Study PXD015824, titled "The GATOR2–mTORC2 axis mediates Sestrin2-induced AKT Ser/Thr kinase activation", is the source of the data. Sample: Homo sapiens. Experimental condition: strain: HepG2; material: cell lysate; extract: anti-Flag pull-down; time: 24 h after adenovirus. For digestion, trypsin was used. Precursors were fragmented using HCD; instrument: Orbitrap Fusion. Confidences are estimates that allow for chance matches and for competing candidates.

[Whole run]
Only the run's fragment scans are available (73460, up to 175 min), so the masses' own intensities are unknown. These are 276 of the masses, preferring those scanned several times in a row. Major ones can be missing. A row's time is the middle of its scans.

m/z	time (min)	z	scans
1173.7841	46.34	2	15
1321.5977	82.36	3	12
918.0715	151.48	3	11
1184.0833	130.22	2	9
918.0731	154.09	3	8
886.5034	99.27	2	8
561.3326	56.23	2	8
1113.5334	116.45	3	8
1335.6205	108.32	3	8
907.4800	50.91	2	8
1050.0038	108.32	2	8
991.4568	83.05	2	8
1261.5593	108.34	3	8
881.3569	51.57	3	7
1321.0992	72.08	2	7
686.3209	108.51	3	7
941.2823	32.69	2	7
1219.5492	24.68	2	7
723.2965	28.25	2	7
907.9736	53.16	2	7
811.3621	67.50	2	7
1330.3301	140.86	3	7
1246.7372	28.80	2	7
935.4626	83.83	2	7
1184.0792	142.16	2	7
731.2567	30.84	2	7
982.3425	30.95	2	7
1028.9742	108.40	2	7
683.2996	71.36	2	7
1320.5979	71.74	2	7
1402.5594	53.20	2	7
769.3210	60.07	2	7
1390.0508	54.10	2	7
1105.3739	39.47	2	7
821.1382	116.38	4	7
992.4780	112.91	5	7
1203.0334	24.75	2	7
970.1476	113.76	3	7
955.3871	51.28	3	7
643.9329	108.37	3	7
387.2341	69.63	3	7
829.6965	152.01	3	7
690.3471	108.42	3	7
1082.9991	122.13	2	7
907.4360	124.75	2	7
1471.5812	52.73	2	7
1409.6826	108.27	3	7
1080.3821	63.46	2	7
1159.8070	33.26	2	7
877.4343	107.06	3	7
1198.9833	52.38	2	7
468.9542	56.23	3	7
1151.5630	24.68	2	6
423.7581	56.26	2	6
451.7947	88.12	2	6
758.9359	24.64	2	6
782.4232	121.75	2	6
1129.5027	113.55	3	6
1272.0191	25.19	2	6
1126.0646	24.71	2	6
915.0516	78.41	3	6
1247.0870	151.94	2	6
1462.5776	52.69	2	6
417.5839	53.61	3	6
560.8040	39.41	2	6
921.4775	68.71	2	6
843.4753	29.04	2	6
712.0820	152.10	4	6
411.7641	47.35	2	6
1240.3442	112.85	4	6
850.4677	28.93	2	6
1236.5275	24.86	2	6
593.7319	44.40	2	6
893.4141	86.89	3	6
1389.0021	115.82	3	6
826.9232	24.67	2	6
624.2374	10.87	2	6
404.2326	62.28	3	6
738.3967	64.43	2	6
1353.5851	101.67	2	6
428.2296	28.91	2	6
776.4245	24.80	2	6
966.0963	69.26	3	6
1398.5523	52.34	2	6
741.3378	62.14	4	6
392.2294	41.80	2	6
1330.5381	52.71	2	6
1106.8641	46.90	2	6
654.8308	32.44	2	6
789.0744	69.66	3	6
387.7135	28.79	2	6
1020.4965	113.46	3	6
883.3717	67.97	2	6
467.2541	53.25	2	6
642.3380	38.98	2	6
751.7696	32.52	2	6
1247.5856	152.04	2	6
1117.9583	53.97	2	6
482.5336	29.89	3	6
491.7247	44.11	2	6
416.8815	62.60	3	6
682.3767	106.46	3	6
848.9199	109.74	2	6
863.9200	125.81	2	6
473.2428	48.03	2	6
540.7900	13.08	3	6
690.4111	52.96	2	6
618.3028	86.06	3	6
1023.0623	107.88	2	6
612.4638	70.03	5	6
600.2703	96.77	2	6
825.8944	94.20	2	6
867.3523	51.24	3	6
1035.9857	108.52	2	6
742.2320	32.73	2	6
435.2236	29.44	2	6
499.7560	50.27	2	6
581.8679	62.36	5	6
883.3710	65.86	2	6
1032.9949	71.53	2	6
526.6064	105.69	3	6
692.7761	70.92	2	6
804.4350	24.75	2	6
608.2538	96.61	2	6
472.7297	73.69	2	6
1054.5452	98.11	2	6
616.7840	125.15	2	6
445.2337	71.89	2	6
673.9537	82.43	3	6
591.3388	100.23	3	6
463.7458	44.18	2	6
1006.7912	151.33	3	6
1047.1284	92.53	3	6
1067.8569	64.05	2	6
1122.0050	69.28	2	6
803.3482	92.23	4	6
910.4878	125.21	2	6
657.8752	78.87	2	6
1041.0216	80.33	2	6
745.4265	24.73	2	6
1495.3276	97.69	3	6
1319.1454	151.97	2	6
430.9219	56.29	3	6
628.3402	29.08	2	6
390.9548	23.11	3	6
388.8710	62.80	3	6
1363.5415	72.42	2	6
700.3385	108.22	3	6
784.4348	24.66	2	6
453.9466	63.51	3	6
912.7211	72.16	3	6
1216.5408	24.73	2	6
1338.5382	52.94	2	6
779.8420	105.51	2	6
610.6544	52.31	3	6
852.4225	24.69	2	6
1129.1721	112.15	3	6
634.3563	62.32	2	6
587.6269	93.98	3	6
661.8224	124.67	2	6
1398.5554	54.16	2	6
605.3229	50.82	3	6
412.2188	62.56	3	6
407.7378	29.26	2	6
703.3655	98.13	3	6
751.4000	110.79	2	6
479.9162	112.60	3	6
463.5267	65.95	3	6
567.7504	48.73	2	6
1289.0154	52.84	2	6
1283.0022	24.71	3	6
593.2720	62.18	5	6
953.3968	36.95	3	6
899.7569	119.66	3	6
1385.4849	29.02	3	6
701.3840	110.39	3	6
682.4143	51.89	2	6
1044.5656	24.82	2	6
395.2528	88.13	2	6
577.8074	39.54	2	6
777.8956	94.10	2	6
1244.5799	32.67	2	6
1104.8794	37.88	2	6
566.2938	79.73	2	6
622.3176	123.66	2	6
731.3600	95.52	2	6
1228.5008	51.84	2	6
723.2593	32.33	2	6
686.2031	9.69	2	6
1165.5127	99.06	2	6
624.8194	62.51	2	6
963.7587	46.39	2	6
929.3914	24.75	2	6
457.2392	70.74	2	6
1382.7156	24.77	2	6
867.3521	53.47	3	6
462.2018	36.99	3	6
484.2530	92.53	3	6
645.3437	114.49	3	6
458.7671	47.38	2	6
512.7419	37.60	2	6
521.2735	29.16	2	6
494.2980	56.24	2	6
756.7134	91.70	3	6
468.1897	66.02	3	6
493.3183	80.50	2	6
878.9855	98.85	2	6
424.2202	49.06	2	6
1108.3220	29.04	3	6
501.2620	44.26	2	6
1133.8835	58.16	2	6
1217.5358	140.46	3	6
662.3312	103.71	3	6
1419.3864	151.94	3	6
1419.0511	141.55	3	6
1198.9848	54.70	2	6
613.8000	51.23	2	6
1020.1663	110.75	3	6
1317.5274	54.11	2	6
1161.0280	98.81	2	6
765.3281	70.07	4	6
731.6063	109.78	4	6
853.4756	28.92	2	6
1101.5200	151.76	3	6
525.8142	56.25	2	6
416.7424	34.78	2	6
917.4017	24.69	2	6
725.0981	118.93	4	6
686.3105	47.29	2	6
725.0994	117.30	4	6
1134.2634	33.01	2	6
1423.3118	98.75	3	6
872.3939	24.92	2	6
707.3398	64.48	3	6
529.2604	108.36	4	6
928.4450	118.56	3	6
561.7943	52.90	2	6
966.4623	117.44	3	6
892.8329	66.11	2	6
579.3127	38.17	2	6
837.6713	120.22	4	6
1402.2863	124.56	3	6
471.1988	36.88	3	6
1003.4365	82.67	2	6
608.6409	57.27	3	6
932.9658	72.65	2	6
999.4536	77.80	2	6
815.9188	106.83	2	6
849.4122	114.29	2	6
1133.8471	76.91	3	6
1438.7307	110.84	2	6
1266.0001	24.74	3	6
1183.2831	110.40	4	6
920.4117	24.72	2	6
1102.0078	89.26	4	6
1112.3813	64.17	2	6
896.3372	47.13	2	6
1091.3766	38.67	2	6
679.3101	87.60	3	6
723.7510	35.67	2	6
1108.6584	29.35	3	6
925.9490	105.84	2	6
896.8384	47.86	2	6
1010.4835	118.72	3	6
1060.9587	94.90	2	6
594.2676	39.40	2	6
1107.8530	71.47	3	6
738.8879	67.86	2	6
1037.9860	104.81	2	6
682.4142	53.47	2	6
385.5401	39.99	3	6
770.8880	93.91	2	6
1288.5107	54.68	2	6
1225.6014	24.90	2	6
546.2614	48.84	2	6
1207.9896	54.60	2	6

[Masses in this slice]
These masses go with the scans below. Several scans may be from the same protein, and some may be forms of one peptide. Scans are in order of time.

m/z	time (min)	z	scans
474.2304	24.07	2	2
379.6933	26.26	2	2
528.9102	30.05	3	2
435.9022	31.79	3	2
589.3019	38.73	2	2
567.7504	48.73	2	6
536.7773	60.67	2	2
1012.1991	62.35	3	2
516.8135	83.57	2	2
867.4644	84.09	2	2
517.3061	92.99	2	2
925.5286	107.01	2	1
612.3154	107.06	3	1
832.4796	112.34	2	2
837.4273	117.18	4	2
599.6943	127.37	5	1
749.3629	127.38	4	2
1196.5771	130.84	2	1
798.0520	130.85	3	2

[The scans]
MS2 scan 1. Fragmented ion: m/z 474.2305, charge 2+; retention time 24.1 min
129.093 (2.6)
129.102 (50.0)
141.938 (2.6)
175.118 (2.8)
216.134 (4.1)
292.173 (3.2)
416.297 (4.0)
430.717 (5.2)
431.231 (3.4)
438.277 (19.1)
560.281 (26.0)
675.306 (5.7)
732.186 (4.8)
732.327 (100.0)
Peak identities: {"y1": 175.118, "y3": 431.231, "y4": 560.281, "y5": 675.306, "y6": 732.327, "y7++": 430.717, "b2": 216.134}
Peptide matches:
* SKGDEQQR, probability 0.99

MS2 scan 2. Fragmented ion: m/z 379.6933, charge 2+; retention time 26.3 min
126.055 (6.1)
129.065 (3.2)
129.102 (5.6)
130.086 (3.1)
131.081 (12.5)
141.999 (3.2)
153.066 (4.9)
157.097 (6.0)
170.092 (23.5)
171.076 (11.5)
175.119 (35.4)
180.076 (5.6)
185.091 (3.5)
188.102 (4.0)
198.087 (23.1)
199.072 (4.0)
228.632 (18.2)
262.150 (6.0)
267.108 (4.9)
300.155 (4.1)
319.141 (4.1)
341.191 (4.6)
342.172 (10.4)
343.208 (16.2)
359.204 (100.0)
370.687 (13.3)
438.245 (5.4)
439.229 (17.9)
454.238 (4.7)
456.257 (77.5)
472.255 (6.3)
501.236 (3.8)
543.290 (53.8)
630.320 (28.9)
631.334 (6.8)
Peak identities: {"y1": 175.119, "y2": 262.150, "y3": 359.204, "y4": 456.257, "y4++": 228.632, "y5": 543.290, "y6": 630.320, "y3-H2O": 341.191, "y4-H2O": 438.245, "y4-NH3": 439.229, "b2-H2O": 198.087, "b2-NH3": 199.072, "a2": 188.102, "parent-H2O++": 370.687, "internal SP-CO": 157.097, "internal SP": 185.091}
Peptide matches:
* QSSPPSR, probability 0.70
* QSPSPSR, probability 0.05

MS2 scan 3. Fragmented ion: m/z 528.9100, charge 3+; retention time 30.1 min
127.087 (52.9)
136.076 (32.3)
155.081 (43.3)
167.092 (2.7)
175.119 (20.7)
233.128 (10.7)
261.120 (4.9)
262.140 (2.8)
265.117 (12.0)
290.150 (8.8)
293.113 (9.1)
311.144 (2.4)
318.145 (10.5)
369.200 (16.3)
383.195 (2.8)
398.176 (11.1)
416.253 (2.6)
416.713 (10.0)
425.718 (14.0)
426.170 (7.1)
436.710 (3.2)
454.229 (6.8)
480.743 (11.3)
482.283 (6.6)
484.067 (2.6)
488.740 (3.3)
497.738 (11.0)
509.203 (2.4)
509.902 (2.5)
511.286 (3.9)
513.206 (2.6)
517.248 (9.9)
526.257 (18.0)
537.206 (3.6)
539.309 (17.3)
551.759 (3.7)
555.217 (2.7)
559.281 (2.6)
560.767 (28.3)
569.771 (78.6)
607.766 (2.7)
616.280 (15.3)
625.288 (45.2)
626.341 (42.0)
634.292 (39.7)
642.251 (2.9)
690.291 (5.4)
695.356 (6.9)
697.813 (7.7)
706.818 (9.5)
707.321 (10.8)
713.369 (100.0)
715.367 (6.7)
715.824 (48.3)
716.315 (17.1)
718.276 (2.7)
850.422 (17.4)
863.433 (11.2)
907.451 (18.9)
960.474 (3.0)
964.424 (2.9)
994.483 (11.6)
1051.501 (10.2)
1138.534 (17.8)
Peak identities: {"y1": 175.119, "y3": 369.200, "y4": 482.283, "y5": 539.309, "y6": 626.341, "y7": 713.369, "y8": 850.422, "y8++": 425.718, "y9": 907.451, "y9++": 454.229, "y10": 994.483, "y11": 1051.501, "y11++": 526.257, "y12": 1138.534, "y12++": 569.771, "y13++": 634.292, "y14++": 715.824, "y15+++": 509.902, "b2": 155.081, "b3": 318.145, "y7-H2O": 695.356, "y8-H2O++": 416.713, "y10-H2O++": 488.740, "y11-H2O++": 517.248, "y12-H2O++": 560.767, "y13-H2O++": 625.288, "y14-H2O++": 706.818, "a2": 127.087, "a3": 290.150, "internal YE-CO": 265.117, "internal YE": 293.113, "imm. Y": 136.076, "y14-H2O++ iso1": 707.321}
Peptide matches:
* GPYESGSGHSSGLGHR, probability 0.99

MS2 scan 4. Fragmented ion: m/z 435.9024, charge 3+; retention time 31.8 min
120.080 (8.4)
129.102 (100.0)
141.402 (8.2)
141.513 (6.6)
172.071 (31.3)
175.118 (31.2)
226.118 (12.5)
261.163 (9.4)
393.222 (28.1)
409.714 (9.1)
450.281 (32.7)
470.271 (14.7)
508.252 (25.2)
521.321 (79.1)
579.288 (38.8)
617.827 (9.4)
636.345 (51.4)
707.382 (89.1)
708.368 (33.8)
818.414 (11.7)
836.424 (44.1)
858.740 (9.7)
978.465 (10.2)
Peak identities: {"y3": 450.281, "y4": 521.321, "y4++": 261.163, "y5": 636.345, "y6": 707.382, "y7": 836.424, "y11++": 617.827, "b5": 470.271, "y1-H2O": 129.102, "y7-H2O": 818.414, "y7-H2O++": 409.714, "b3-H2O++": 120.080, "internal GN": 172.071}
Peptide matches:
* AKGNVEADAFRK, probability 0.99

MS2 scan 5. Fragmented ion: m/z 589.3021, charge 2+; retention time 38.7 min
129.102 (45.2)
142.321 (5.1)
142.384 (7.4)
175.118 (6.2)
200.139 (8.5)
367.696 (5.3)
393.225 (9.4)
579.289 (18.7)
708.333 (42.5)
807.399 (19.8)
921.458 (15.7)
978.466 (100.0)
Relative to scan 4, the neutral mass is about 128.10 Da lighter. Shifted by that mass: that scan's y4 to 393.225 (y3 here), y6 to 579.289 (y5 here), y7 to 708.333 (y6 here).
Peak identities: {"y1": 175.118, "y3": 393.225, "y5": 579.289, "y6": 708.333, "y7": 807.399, "y9": 978.466, "b2": 200.139}
Peptide matches:
* AKGNVEADAFR, probability 0.99

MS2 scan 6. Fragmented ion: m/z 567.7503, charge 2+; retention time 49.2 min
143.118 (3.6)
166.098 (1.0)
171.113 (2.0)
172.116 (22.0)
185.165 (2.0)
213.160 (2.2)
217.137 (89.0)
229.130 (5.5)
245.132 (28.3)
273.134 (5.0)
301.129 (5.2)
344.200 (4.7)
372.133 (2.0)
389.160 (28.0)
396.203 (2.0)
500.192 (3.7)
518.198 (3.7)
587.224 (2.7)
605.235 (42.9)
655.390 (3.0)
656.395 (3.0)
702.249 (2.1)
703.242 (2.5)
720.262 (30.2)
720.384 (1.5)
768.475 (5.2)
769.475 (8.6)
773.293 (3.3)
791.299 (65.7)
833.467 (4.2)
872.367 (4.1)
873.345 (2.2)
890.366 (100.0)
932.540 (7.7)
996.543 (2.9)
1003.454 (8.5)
Peak identities: no ion series assigned
Peptide matches: no reliable match

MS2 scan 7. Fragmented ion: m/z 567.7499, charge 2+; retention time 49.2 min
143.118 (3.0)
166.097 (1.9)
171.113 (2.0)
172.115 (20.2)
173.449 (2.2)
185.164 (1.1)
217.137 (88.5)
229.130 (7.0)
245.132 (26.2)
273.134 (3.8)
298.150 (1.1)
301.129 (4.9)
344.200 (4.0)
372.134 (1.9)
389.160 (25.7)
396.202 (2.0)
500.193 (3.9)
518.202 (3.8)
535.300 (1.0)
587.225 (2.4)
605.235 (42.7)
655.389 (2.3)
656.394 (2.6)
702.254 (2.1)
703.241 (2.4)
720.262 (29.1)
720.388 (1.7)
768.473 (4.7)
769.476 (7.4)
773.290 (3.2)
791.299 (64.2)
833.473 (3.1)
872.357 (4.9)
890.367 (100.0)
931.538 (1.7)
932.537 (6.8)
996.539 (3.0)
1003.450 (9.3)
Peak identities: no ion series assigned
Peptide matches: not identified

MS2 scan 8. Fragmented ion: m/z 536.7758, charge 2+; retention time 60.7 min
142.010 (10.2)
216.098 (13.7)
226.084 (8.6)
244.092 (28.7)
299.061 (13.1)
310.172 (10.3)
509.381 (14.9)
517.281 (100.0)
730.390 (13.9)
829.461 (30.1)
Peak identities: {"y4": 517.281, "y6": 730.390, "y7": 829.461, "b2": 244.092, "b2-H2O": 226.084, "a2": 216.098}
Peptide matches:
* NEVNVPC[Carbamidomethyl]LK, probability 0.90

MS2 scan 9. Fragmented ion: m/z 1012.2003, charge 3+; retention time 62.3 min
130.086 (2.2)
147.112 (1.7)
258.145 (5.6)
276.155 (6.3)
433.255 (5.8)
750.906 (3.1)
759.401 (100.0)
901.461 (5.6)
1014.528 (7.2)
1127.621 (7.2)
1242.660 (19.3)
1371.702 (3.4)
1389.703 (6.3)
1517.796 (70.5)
Peak identities: {"y1": 147.112, "b13": 1517.796, "b13++": 759.401, "y1-NH3": 130.086, "y12-NH3": 1371.702}
Peptide matches:
* LPFTQHPEIFGLHENVDISKDLQQTK, probability 0.45
* PSPDFSKIAWFLVTSANLSKAAWGALEK, probability 0.10

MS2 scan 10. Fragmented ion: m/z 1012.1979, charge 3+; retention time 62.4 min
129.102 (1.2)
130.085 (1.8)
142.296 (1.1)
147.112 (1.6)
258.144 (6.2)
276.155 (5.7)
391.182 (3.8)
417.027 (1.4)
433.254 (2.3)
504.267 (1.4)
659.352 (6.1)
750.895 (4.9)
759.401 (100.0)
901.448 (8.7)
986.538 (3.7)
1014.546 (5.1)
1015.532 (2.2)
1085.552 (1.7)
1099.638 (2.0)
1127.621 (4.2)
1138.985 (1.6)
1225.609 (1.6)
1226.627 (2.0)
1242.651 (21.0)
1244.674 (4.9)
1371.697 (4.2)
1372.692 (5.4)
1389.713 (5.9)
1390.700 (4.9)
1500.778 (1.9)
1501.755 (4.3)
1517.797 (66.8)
Peak identities: {"y1": 147.112, "b13": 1517.797, "b13++": 759.401, "y1-H2O": 129.102, "y1-NH3": 130.085, "y12-NH3": 1371.697, "b13-NH3": 1500.778, "b13-NH3++": 750.895, "y12-NH3 iso1": 1372.692}
Peptide matches:
* LPFTQHPEIFGLHENVDISKDLQQTK, probability 0.45
* DVYKNRSIELVQQQNVQLSLTEATEK selected as M+1, probability 0.15

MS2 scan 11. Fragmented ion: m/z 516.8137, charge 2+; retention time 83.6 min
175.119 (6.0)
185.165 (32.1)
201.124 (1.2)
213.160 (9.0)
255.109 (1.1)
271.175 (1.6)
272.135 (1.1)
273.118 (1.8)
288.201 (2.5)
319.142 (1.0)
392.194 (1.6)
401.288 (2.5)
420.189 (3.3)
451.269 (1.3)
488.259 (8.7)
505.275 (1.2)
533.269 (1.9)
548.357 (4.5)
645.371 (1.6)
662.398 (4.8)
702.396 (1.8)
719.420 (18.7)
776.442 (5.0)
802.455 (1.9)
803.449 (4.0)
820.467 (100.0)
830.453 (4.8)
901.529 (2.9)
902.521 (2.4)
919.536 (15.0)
Peak identities: {"y1": 175.119, "y2": 288.201, "y3": 401.288, "y4": 548.357, "y5": 662.398, "y6": 719.420, "y7": 820.467, "y8": 919.536, "b2": 213.160, "y2-NH3": 271.175, "y5-NH3": 645.371, "y6-NH3": 702.396, "y7-H2O": 802.455, "y8-H2O": 901.529, "y8-H2O++": 451.269, "a2": 185.165, "internal VT": 201.124, "internal TGN-H2O": 255.109, "internal TGN": 273.118, "internal GNF": 319.142, "internal TGNF": 420.189}
Peptide matches:
* IVTGNFILR, probability 0.99

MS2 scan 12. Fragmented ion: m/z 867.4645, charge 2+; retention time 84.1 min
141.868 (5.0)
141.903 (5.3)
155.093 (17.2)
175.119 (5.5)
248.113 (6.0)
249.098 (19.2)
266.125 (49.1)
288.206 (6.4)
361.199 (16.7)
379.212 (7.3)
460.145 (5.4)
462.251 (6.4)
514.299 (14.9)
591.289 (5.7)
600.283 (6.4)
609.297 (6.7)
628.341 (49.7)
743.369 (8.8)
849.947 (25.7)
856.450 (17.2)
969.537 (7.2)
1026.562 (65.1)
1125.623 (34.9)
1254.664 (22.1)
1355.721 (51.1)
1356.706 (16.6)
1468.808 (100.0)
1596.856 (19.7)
Peak identities: {"y1": 175.119, "y2": 288.206, "y4": 514.299, "y5": 628.341, "y6": 743.369, "y7": 856.450, "y8": 969.537, "y9": 1026.562, "y10": 1125.623, "y11": 1254.664, "y12": 1355.721, "y13": 1468.808, "y14": 1596.856, "b2": 266.125, "b3": 379.212, "b5": 609.297, "b2-H2O": 248.113, "b2-NH3": 249.098, "b3-H2O": 361.199, "b4-H2O": 462.251, "b5-H2O": 591.289}
Peptide matches:
* HQLTEVGLLDNPELR, probability 0.99

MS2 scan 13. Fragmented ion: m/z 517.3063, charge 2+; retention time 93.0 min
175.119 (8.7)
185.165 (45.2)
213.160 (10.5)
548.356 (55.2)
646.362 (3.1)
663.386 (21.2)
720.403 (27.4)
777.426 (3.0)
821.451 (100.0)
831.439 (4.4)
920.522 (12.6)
Compared with scan 11, the neutral mass is about 0.99 Da heavier. The peaks in common include that scan's b2, y1 and y4. Shifted by that mass: scan 11's y5 to 663.386, y6 to 720.403, y7 to 821.451, y8 to 920.522.
Peak identities: {"y1": 175.119, "y4": 548.356, "y5": 663.386, "y6": 720.403, "y7": 821.451, "y8": 920.522, "b2": 213.160, "y5-NH3": 646.362, "a2": 185.165}
Peptide matches:
* IVTGN[Deamidated]FILR, probability 0.99

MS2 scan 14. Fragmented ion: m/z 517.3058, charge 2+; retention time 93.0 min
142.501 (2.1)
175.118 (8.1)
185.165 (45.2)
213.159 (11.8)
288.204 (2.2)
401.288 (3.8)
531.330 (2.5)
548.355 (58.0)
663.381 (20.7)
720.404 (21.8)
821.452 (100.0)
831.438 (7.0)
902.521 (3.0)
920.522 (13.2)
The same precursor as scan 13 and at about the same time. The peaks in common include that scan's b2, y1, y4, y5, y6, y7 and y8.
Peak identities: {"y1": 175.118, "y2": 288.204, "y3": 401.288, "y4": 548.355, "y5": 663.381, "y6": 720.404, "y7": 821.452, "y8": 920.522, "b2": 213.159, "y4-NH3": 531.330, "y8-H2O": 902.521, "a2": 185.165}
Peptide matches:
* IVTGN[Deamidated]FILR, probability 0.99

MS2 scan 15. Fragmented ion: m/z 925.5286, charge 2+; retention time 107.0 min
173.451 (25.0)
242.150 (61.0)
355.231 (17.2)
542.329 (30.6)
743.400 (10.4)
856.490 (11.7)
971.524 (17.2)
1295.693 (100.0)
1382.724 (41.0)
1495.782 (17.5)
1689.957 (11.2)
Peak identities: {"y5": 542.329, "y7": 743.400, "y8": 856.490, "y9": 971.524, "y12": 1295.693, "y13": 1382.724, "y14": 1495.782, "b2": 242.150, "b3": 355.231}
Peptide matches:
* LQLLSPQVDINSPINAK, probability 0.90

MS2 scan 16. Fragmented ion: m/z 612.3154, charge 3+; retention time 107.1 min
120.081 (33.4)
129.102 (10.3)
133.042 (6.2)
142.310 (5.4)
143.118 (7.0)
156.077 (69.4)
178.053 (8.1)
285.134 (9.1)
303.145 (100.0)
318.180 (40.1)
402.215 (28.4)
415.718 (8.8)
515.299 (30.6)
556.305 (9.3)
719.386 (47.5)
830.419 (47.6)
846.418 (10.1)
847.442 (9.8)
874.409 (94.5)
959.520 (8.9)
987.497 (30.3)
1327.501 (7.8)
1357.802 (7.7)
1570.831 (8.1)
Peak identities: no ion series assigned
Peptide matches: not identified

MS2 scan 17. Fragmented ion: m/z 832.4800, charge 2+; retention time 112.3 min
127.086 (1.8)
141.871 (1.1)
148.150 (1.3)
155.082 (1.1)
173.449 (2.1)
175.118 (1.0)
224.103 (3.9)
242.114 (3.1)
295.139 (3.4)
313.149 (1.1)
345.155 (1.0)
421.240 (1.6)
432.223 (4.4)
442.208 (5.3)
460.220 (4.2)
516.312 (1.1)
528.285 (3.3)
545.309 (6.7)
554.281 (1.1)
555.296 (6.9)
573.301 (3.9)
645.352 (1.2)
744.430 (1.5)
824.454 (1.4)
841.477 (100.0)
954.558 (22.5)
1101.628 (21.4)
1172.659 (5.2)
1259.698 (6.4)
Peak identities: {"y1": 175.118, "y6": 744.430, "y7": 841.477, "y7++": 421.240, "y8": 954.558, "y7-NH3": 824.454}
Peptide matches:
* SLTAHSLLPLAEKQR, probability 0.90

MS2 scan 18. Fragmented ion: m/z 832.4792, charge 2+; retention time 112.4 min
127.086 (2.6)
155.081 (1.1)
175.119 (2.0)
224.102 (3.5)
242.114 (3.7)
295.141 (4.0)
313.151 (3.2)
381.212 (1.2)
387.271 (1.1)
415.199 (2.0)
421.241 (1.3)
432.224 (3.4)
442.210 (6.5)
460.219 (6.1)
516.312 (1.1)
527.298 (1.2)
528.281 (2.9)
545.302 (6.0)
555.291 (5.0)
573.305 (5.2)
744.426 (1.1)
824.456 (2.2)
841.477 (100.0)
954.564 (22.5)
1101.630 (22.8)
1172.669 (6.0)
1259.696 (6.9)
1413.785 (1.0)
Same precursor as scan 17 and at about the same time. Recurring here: that scan's y1, y6, y7, y7++ and y8.
Peak identities: {"y1": 175.119, "y6": 744.426, "y7": 841.477, "y7++": 421.241, "y8": 954.564, "y7-NH3": 824.456}
Peptide matches:
* SLTAHSLLPLAEKQR, probability 0.90

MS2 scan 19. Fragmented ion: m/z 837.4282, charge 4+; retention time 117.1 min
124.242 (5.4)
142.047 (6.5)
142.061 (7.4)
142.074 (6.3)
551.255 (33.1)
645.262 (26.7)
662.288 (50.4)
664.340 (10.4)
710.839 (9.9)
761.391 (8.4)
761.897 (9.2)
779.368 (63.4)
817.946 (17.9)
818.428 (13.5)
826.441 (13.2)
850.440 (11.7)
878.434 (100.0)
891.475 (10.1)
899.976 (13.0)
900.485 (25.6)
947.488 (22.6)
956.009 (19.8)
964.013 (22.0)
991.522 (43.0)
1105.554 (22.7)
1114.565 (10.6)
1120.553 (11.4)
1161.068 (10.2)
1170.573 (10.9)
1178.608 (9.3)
Peak identities: no ion series assigned
Peptide matches: unknown

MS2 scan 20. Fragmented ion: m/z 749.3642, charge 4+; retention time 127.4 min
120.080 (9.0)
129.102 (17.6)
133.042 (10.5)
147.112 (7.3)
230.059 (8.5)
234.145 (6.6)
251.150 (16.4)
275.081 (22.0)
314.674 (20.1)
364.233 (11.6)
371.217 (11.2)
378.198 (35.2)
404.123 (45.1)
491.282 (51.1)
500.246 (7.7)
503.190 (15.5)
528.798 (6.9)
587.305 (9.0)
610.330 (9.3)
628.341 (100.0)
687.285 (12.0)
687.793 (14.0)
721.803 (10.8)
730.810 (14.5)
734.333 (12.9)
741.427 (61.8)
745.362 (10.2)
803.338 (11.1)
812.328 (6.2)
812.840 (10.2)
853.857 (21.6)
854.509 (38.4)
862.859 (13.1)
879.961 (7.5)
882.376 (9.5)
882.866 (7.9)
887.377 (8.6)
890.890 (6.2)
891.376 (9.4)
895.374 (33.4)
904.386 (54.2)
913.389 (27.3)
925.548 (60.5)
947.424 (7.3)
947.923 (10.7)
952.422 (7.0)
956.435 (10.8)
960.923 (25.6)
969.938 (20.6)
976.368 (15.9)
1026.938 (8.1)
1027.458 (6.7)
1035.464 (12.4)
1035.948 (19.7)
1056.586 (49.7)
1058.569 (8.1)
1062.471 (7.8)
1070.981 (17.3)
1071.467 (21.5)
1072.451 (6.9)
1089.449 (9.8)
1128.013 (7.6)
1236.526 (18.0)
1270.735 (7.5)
Peak identities: {"y1": 147.112, "y2": 234.145, "y4": 378.198, "y5": 491.282, "y6": 628.341, "y6++": 314.674, "y7": 741.427, "y7++": 371.217, "y8": 854.509, "y9": 925.548, "y10": 1056.586, "y10++": 528.798, "y16++": 879.961, "b2": 275.081, "b3": 404.123, "b4": 503.190, "b8": 976.368, "b9": 1089.449, "b10": 1236.526, "b11++": 687.285, "b12++": 730.810, "b14++": 862.859, "b15++": 913.389, "b16++": 969.938, "b17++": 1035.464, "b18++": 1070.981, "y1-H2O": 129.102, "y6-H2O": 610.330, "b12-H2O++": 721.803, "b13-H2O++": 803.338, "b14-H2O++": 853.857, "b15-H2O++": 904.386, "b16-H2O++": 960.923, "b17-NH3++": 1026.938, "a1": 133.042, "internal IH": 251.150, "internal LIH": 364.233, "imm. F": 120.080, "b11++ iso1": 687.793}
Peptide matches:
* C[Carbamidomethyl]NEVKDDDLFHSYTTIMALIHLGSSK, probability 0.99

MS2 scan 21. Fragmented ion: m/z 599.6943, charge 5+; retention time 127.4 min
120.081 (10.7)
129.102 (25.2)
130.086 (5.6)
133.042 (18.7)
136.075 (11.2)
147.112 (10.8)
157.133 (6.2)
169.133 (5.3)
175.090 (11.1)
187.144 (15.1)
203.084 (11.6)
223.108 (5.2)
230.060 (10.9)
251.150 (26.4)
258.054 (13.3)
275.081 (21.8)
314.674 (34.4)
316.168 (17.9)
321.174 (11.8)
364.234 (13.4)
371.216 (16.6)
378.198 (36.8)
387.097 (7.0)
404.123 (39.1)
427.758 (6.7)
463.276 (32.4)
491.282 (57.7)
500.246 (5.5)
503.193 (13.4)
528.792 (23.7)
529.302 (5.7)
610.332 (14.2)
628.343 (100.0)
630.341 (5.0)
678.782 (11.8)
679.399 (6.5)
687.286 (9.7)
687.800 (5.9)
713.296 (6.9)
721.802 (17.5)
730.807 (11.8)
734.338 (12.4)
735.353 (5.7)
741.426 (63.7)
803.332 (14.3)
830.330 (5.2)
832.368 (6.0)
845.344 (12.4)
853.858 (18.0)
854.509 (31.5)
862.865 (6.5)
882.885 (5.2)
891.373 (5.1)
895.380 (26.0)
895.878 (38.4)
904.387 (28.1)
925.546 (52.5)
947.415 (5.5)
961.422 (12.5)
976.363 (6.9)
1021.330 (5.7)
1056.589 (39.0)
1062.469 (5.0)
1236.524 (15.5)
The same neutral mass as scan 20, in a different charge state and at about the same time. The peaks in common include scan 20's y6, y6++, y7, y7++, y8, y9, y10 and y10++.
Peak identities: {"y1": 147.112, "y3": 321.174, "y4": 378.198, "y5": 491.282, "y6": 628.343, "y6++": 314.674, "y7": 741.426, "y7++": 371.216, "y8": 854.509, "y8++": 427.758, "y9": 925.546, "y9++": 463.276, "y10": 1056.589, "y10++": 528.792, "b2": 275.081, "b3": 404.123, "b4": 503.193, "b8": 976.363, "b10": 1236.524, "b11++": 687.286, "b12++": 730.807, "b14++": 862.865, "y1-H2O": 129.102, "y1-NH3": 130.086, "y6-H2O": 610.332, "b2-NH3": 258.054, "b3-NH3": 387.097, "b11-NH3++": 678.782, "b12-H2O++": 721.802, "b13-H2O++": 803.332, "b14-H2O++": 853.858, "b15-H2O++": 904.387, "b16-NH3++": 961.422, "a1": 133.042, "internal MA-CO": 175.090, "internal MA": 203.084, "internal IH": 251.150, "internal IMA": 316.168, "internal LIH": 364.234, "imm. F": 120.081, "imm. Y": 136.075}
Peptide matches:
* C[Carbamidomethyl]NEVKDDDLFHSYTTIMALIHLGSSK, probability 0.99

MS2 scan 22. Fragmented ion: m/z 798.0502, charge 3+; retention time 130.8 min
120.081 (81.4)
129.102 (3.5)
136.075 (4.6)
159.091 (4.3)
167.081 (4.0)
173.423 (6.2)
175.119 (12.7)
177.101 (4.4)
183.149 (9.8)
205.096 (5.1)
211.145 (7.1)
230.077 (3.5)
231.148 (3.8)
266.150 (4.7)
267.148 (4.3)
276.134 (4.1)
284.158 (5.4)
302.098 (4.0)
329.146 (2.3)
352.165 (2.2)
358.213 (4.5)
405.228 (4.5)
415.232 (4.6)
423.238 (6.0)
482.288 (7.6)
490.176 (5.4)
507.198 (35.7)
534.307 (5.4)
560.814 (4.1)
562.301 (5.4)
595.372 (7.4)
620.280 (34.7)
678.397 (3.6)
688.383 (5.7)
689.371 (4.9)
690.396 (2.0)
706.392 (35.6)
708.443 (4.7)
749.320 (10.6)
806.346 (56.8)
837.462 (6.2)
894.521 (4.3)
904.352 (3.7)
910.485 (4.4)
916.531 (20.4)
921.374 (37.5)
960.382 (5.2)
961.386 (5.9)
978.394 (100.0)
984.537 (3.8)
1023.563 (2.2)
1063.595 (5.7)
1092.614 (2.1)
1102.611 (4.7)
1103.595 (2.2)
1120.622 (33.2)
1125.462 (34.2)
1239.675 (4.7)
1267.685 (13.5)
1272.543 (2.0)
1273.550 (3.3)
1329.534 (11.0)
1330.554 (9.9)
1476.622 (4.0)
Peak identities: {"y1": 175.119, "y4": 507.198, "y5": 620.280, "y6": 749.320, "y7": 806.346, "y8": 921.374, "y9": 978.394, "y10": 1125.462, "y13": 1476.622, "b3": 423.238, "b6": 706.392, "b8": 916.531, "b9": 1063.595, "b10": 1120.622, "b10++": 560.814, "b11": 1267.685, "y4-NH3": 490.176, "y8-NH3": 904.352, "y9-H2O": 960.382, "b3-H2O": 405.228, "b6-H2O": 688.383, "b6-NH3": 689.371, "b10-H2O": 1102.611, "b10-NH3": 1103.595, "a6": 678.397, "internal FG-CO": 177.101, "internal PL-CO": 183.149, "internal FG": 205.096, "internal PL": 211.145, "internal GN[Deamidated]G": 230.077, "internal PSV-H2O": 266.150, "internal PSV": 284.158, "internal N[Deamidated]GE": 302.098, "internal FGF": 352.165, "internal PLF": 358.213, "internal PLFG": 415.232, "internal PLFGF": 562.301, "imm. F": 120.081, "y9-H2O iso1": 961.386}
Peptide matches:
* KFFPSVPLFGFFGN[Deamidated]GEIGC[Carbamidomethyl]DR, probability 0.99

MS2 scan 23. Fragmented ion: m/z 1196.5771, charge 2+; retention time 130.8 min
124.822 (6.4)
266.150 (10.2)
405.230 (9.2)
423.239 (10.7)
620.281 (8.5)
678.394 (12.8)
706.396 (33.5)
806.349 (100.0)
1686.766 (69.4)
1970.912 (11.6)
The same neutral mass as scan 22, at another charge and at about the same time. Shared peaks include that scan's b3, b6, y5 and y7.
Peak identities: {"y5": 620.281, "y7": 806.349, "y15": 1686.766, "b3": 423.239, "b6": 706.396, "b3-H2O": 405.230}
Peptide matches:
* KFFPSVPLFGFFGN[Deamidated]GEIGC[Carbamidomethyl]DR, probability 0.60

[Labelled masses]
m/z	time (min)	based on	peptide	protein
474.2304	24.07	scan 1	SKGDEQQR	FRYL
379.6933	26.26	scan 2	QSSPPSR (uncertain)	-
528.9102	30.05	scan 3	GPYESGSGHSSGLGHR	HRNR, a contaminant
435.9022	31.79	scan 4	AKGNVEADAFRK	FBXO22
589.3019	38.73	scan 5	AKGNVEADAFR	FBXO22
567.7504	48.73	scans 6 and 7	unlabelled	-
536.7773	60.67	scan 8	NEVNVPC[Carbamidomethyl]LK	FRYL
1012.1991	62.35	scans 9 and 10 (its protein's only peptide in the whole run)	LPFTQHPEIFGLHENVDISKDLQQTK (only a guess)	DNAH12, if the peptide is right (rests on one peptide)
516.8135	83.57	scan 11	IVTGNFILR	FBXO22
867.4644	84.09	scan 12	HQLTEVGLLDNPELR	FBXO22
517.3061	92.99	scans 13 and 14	IVTGN[Deamidated]FILR	FBXO22
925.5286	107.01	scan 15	LQLLSPQVDINSPINAK	FRYL
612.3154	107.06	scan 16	unlabelled	-
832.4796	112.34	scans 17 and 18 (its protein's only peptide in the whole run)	SLTAHSLLPLAEKQR	IQGAP3 (rests on one peptide)
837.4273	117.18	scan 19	unlabelled	-
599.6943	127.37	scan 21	C[Carbamidomethyl]NEVKDDDLFHSYTTIMALIHLGSSK	FBXO22
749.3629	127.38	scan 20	C[Carbamidomethyl]NEVKDDDLFHSYTTIMALIHLGSSK	FBXO22
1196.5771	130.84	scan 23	KFFPSVPLFGFFGN[Deamidated]GEIGC[Carbamidomethyl]DR (uncertain)	FBXO22, if the peptide is right
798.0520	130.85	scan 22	KFFPSVPLFGFFGN[Deamidated]GEIGC[Carbamidomethyl]DR	FBXO22

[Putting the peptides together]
- Scans 1, 8 and 15: 3 peptides of Protein furry homolog-like (FRYL, O94915). These scans cover residues 103-110, 282-290 and 833-849 of its 3013 residues.
- Scans 4, 5, 11, 12, 13, 14, 20, 21 and 22: 6 peptides of F-box only protein 22 (FBXO22, Q8NEZ5). These scans cover residues 204-218, 336-376 and 378-403 of its 403 residues. Scan 23 may belong here too.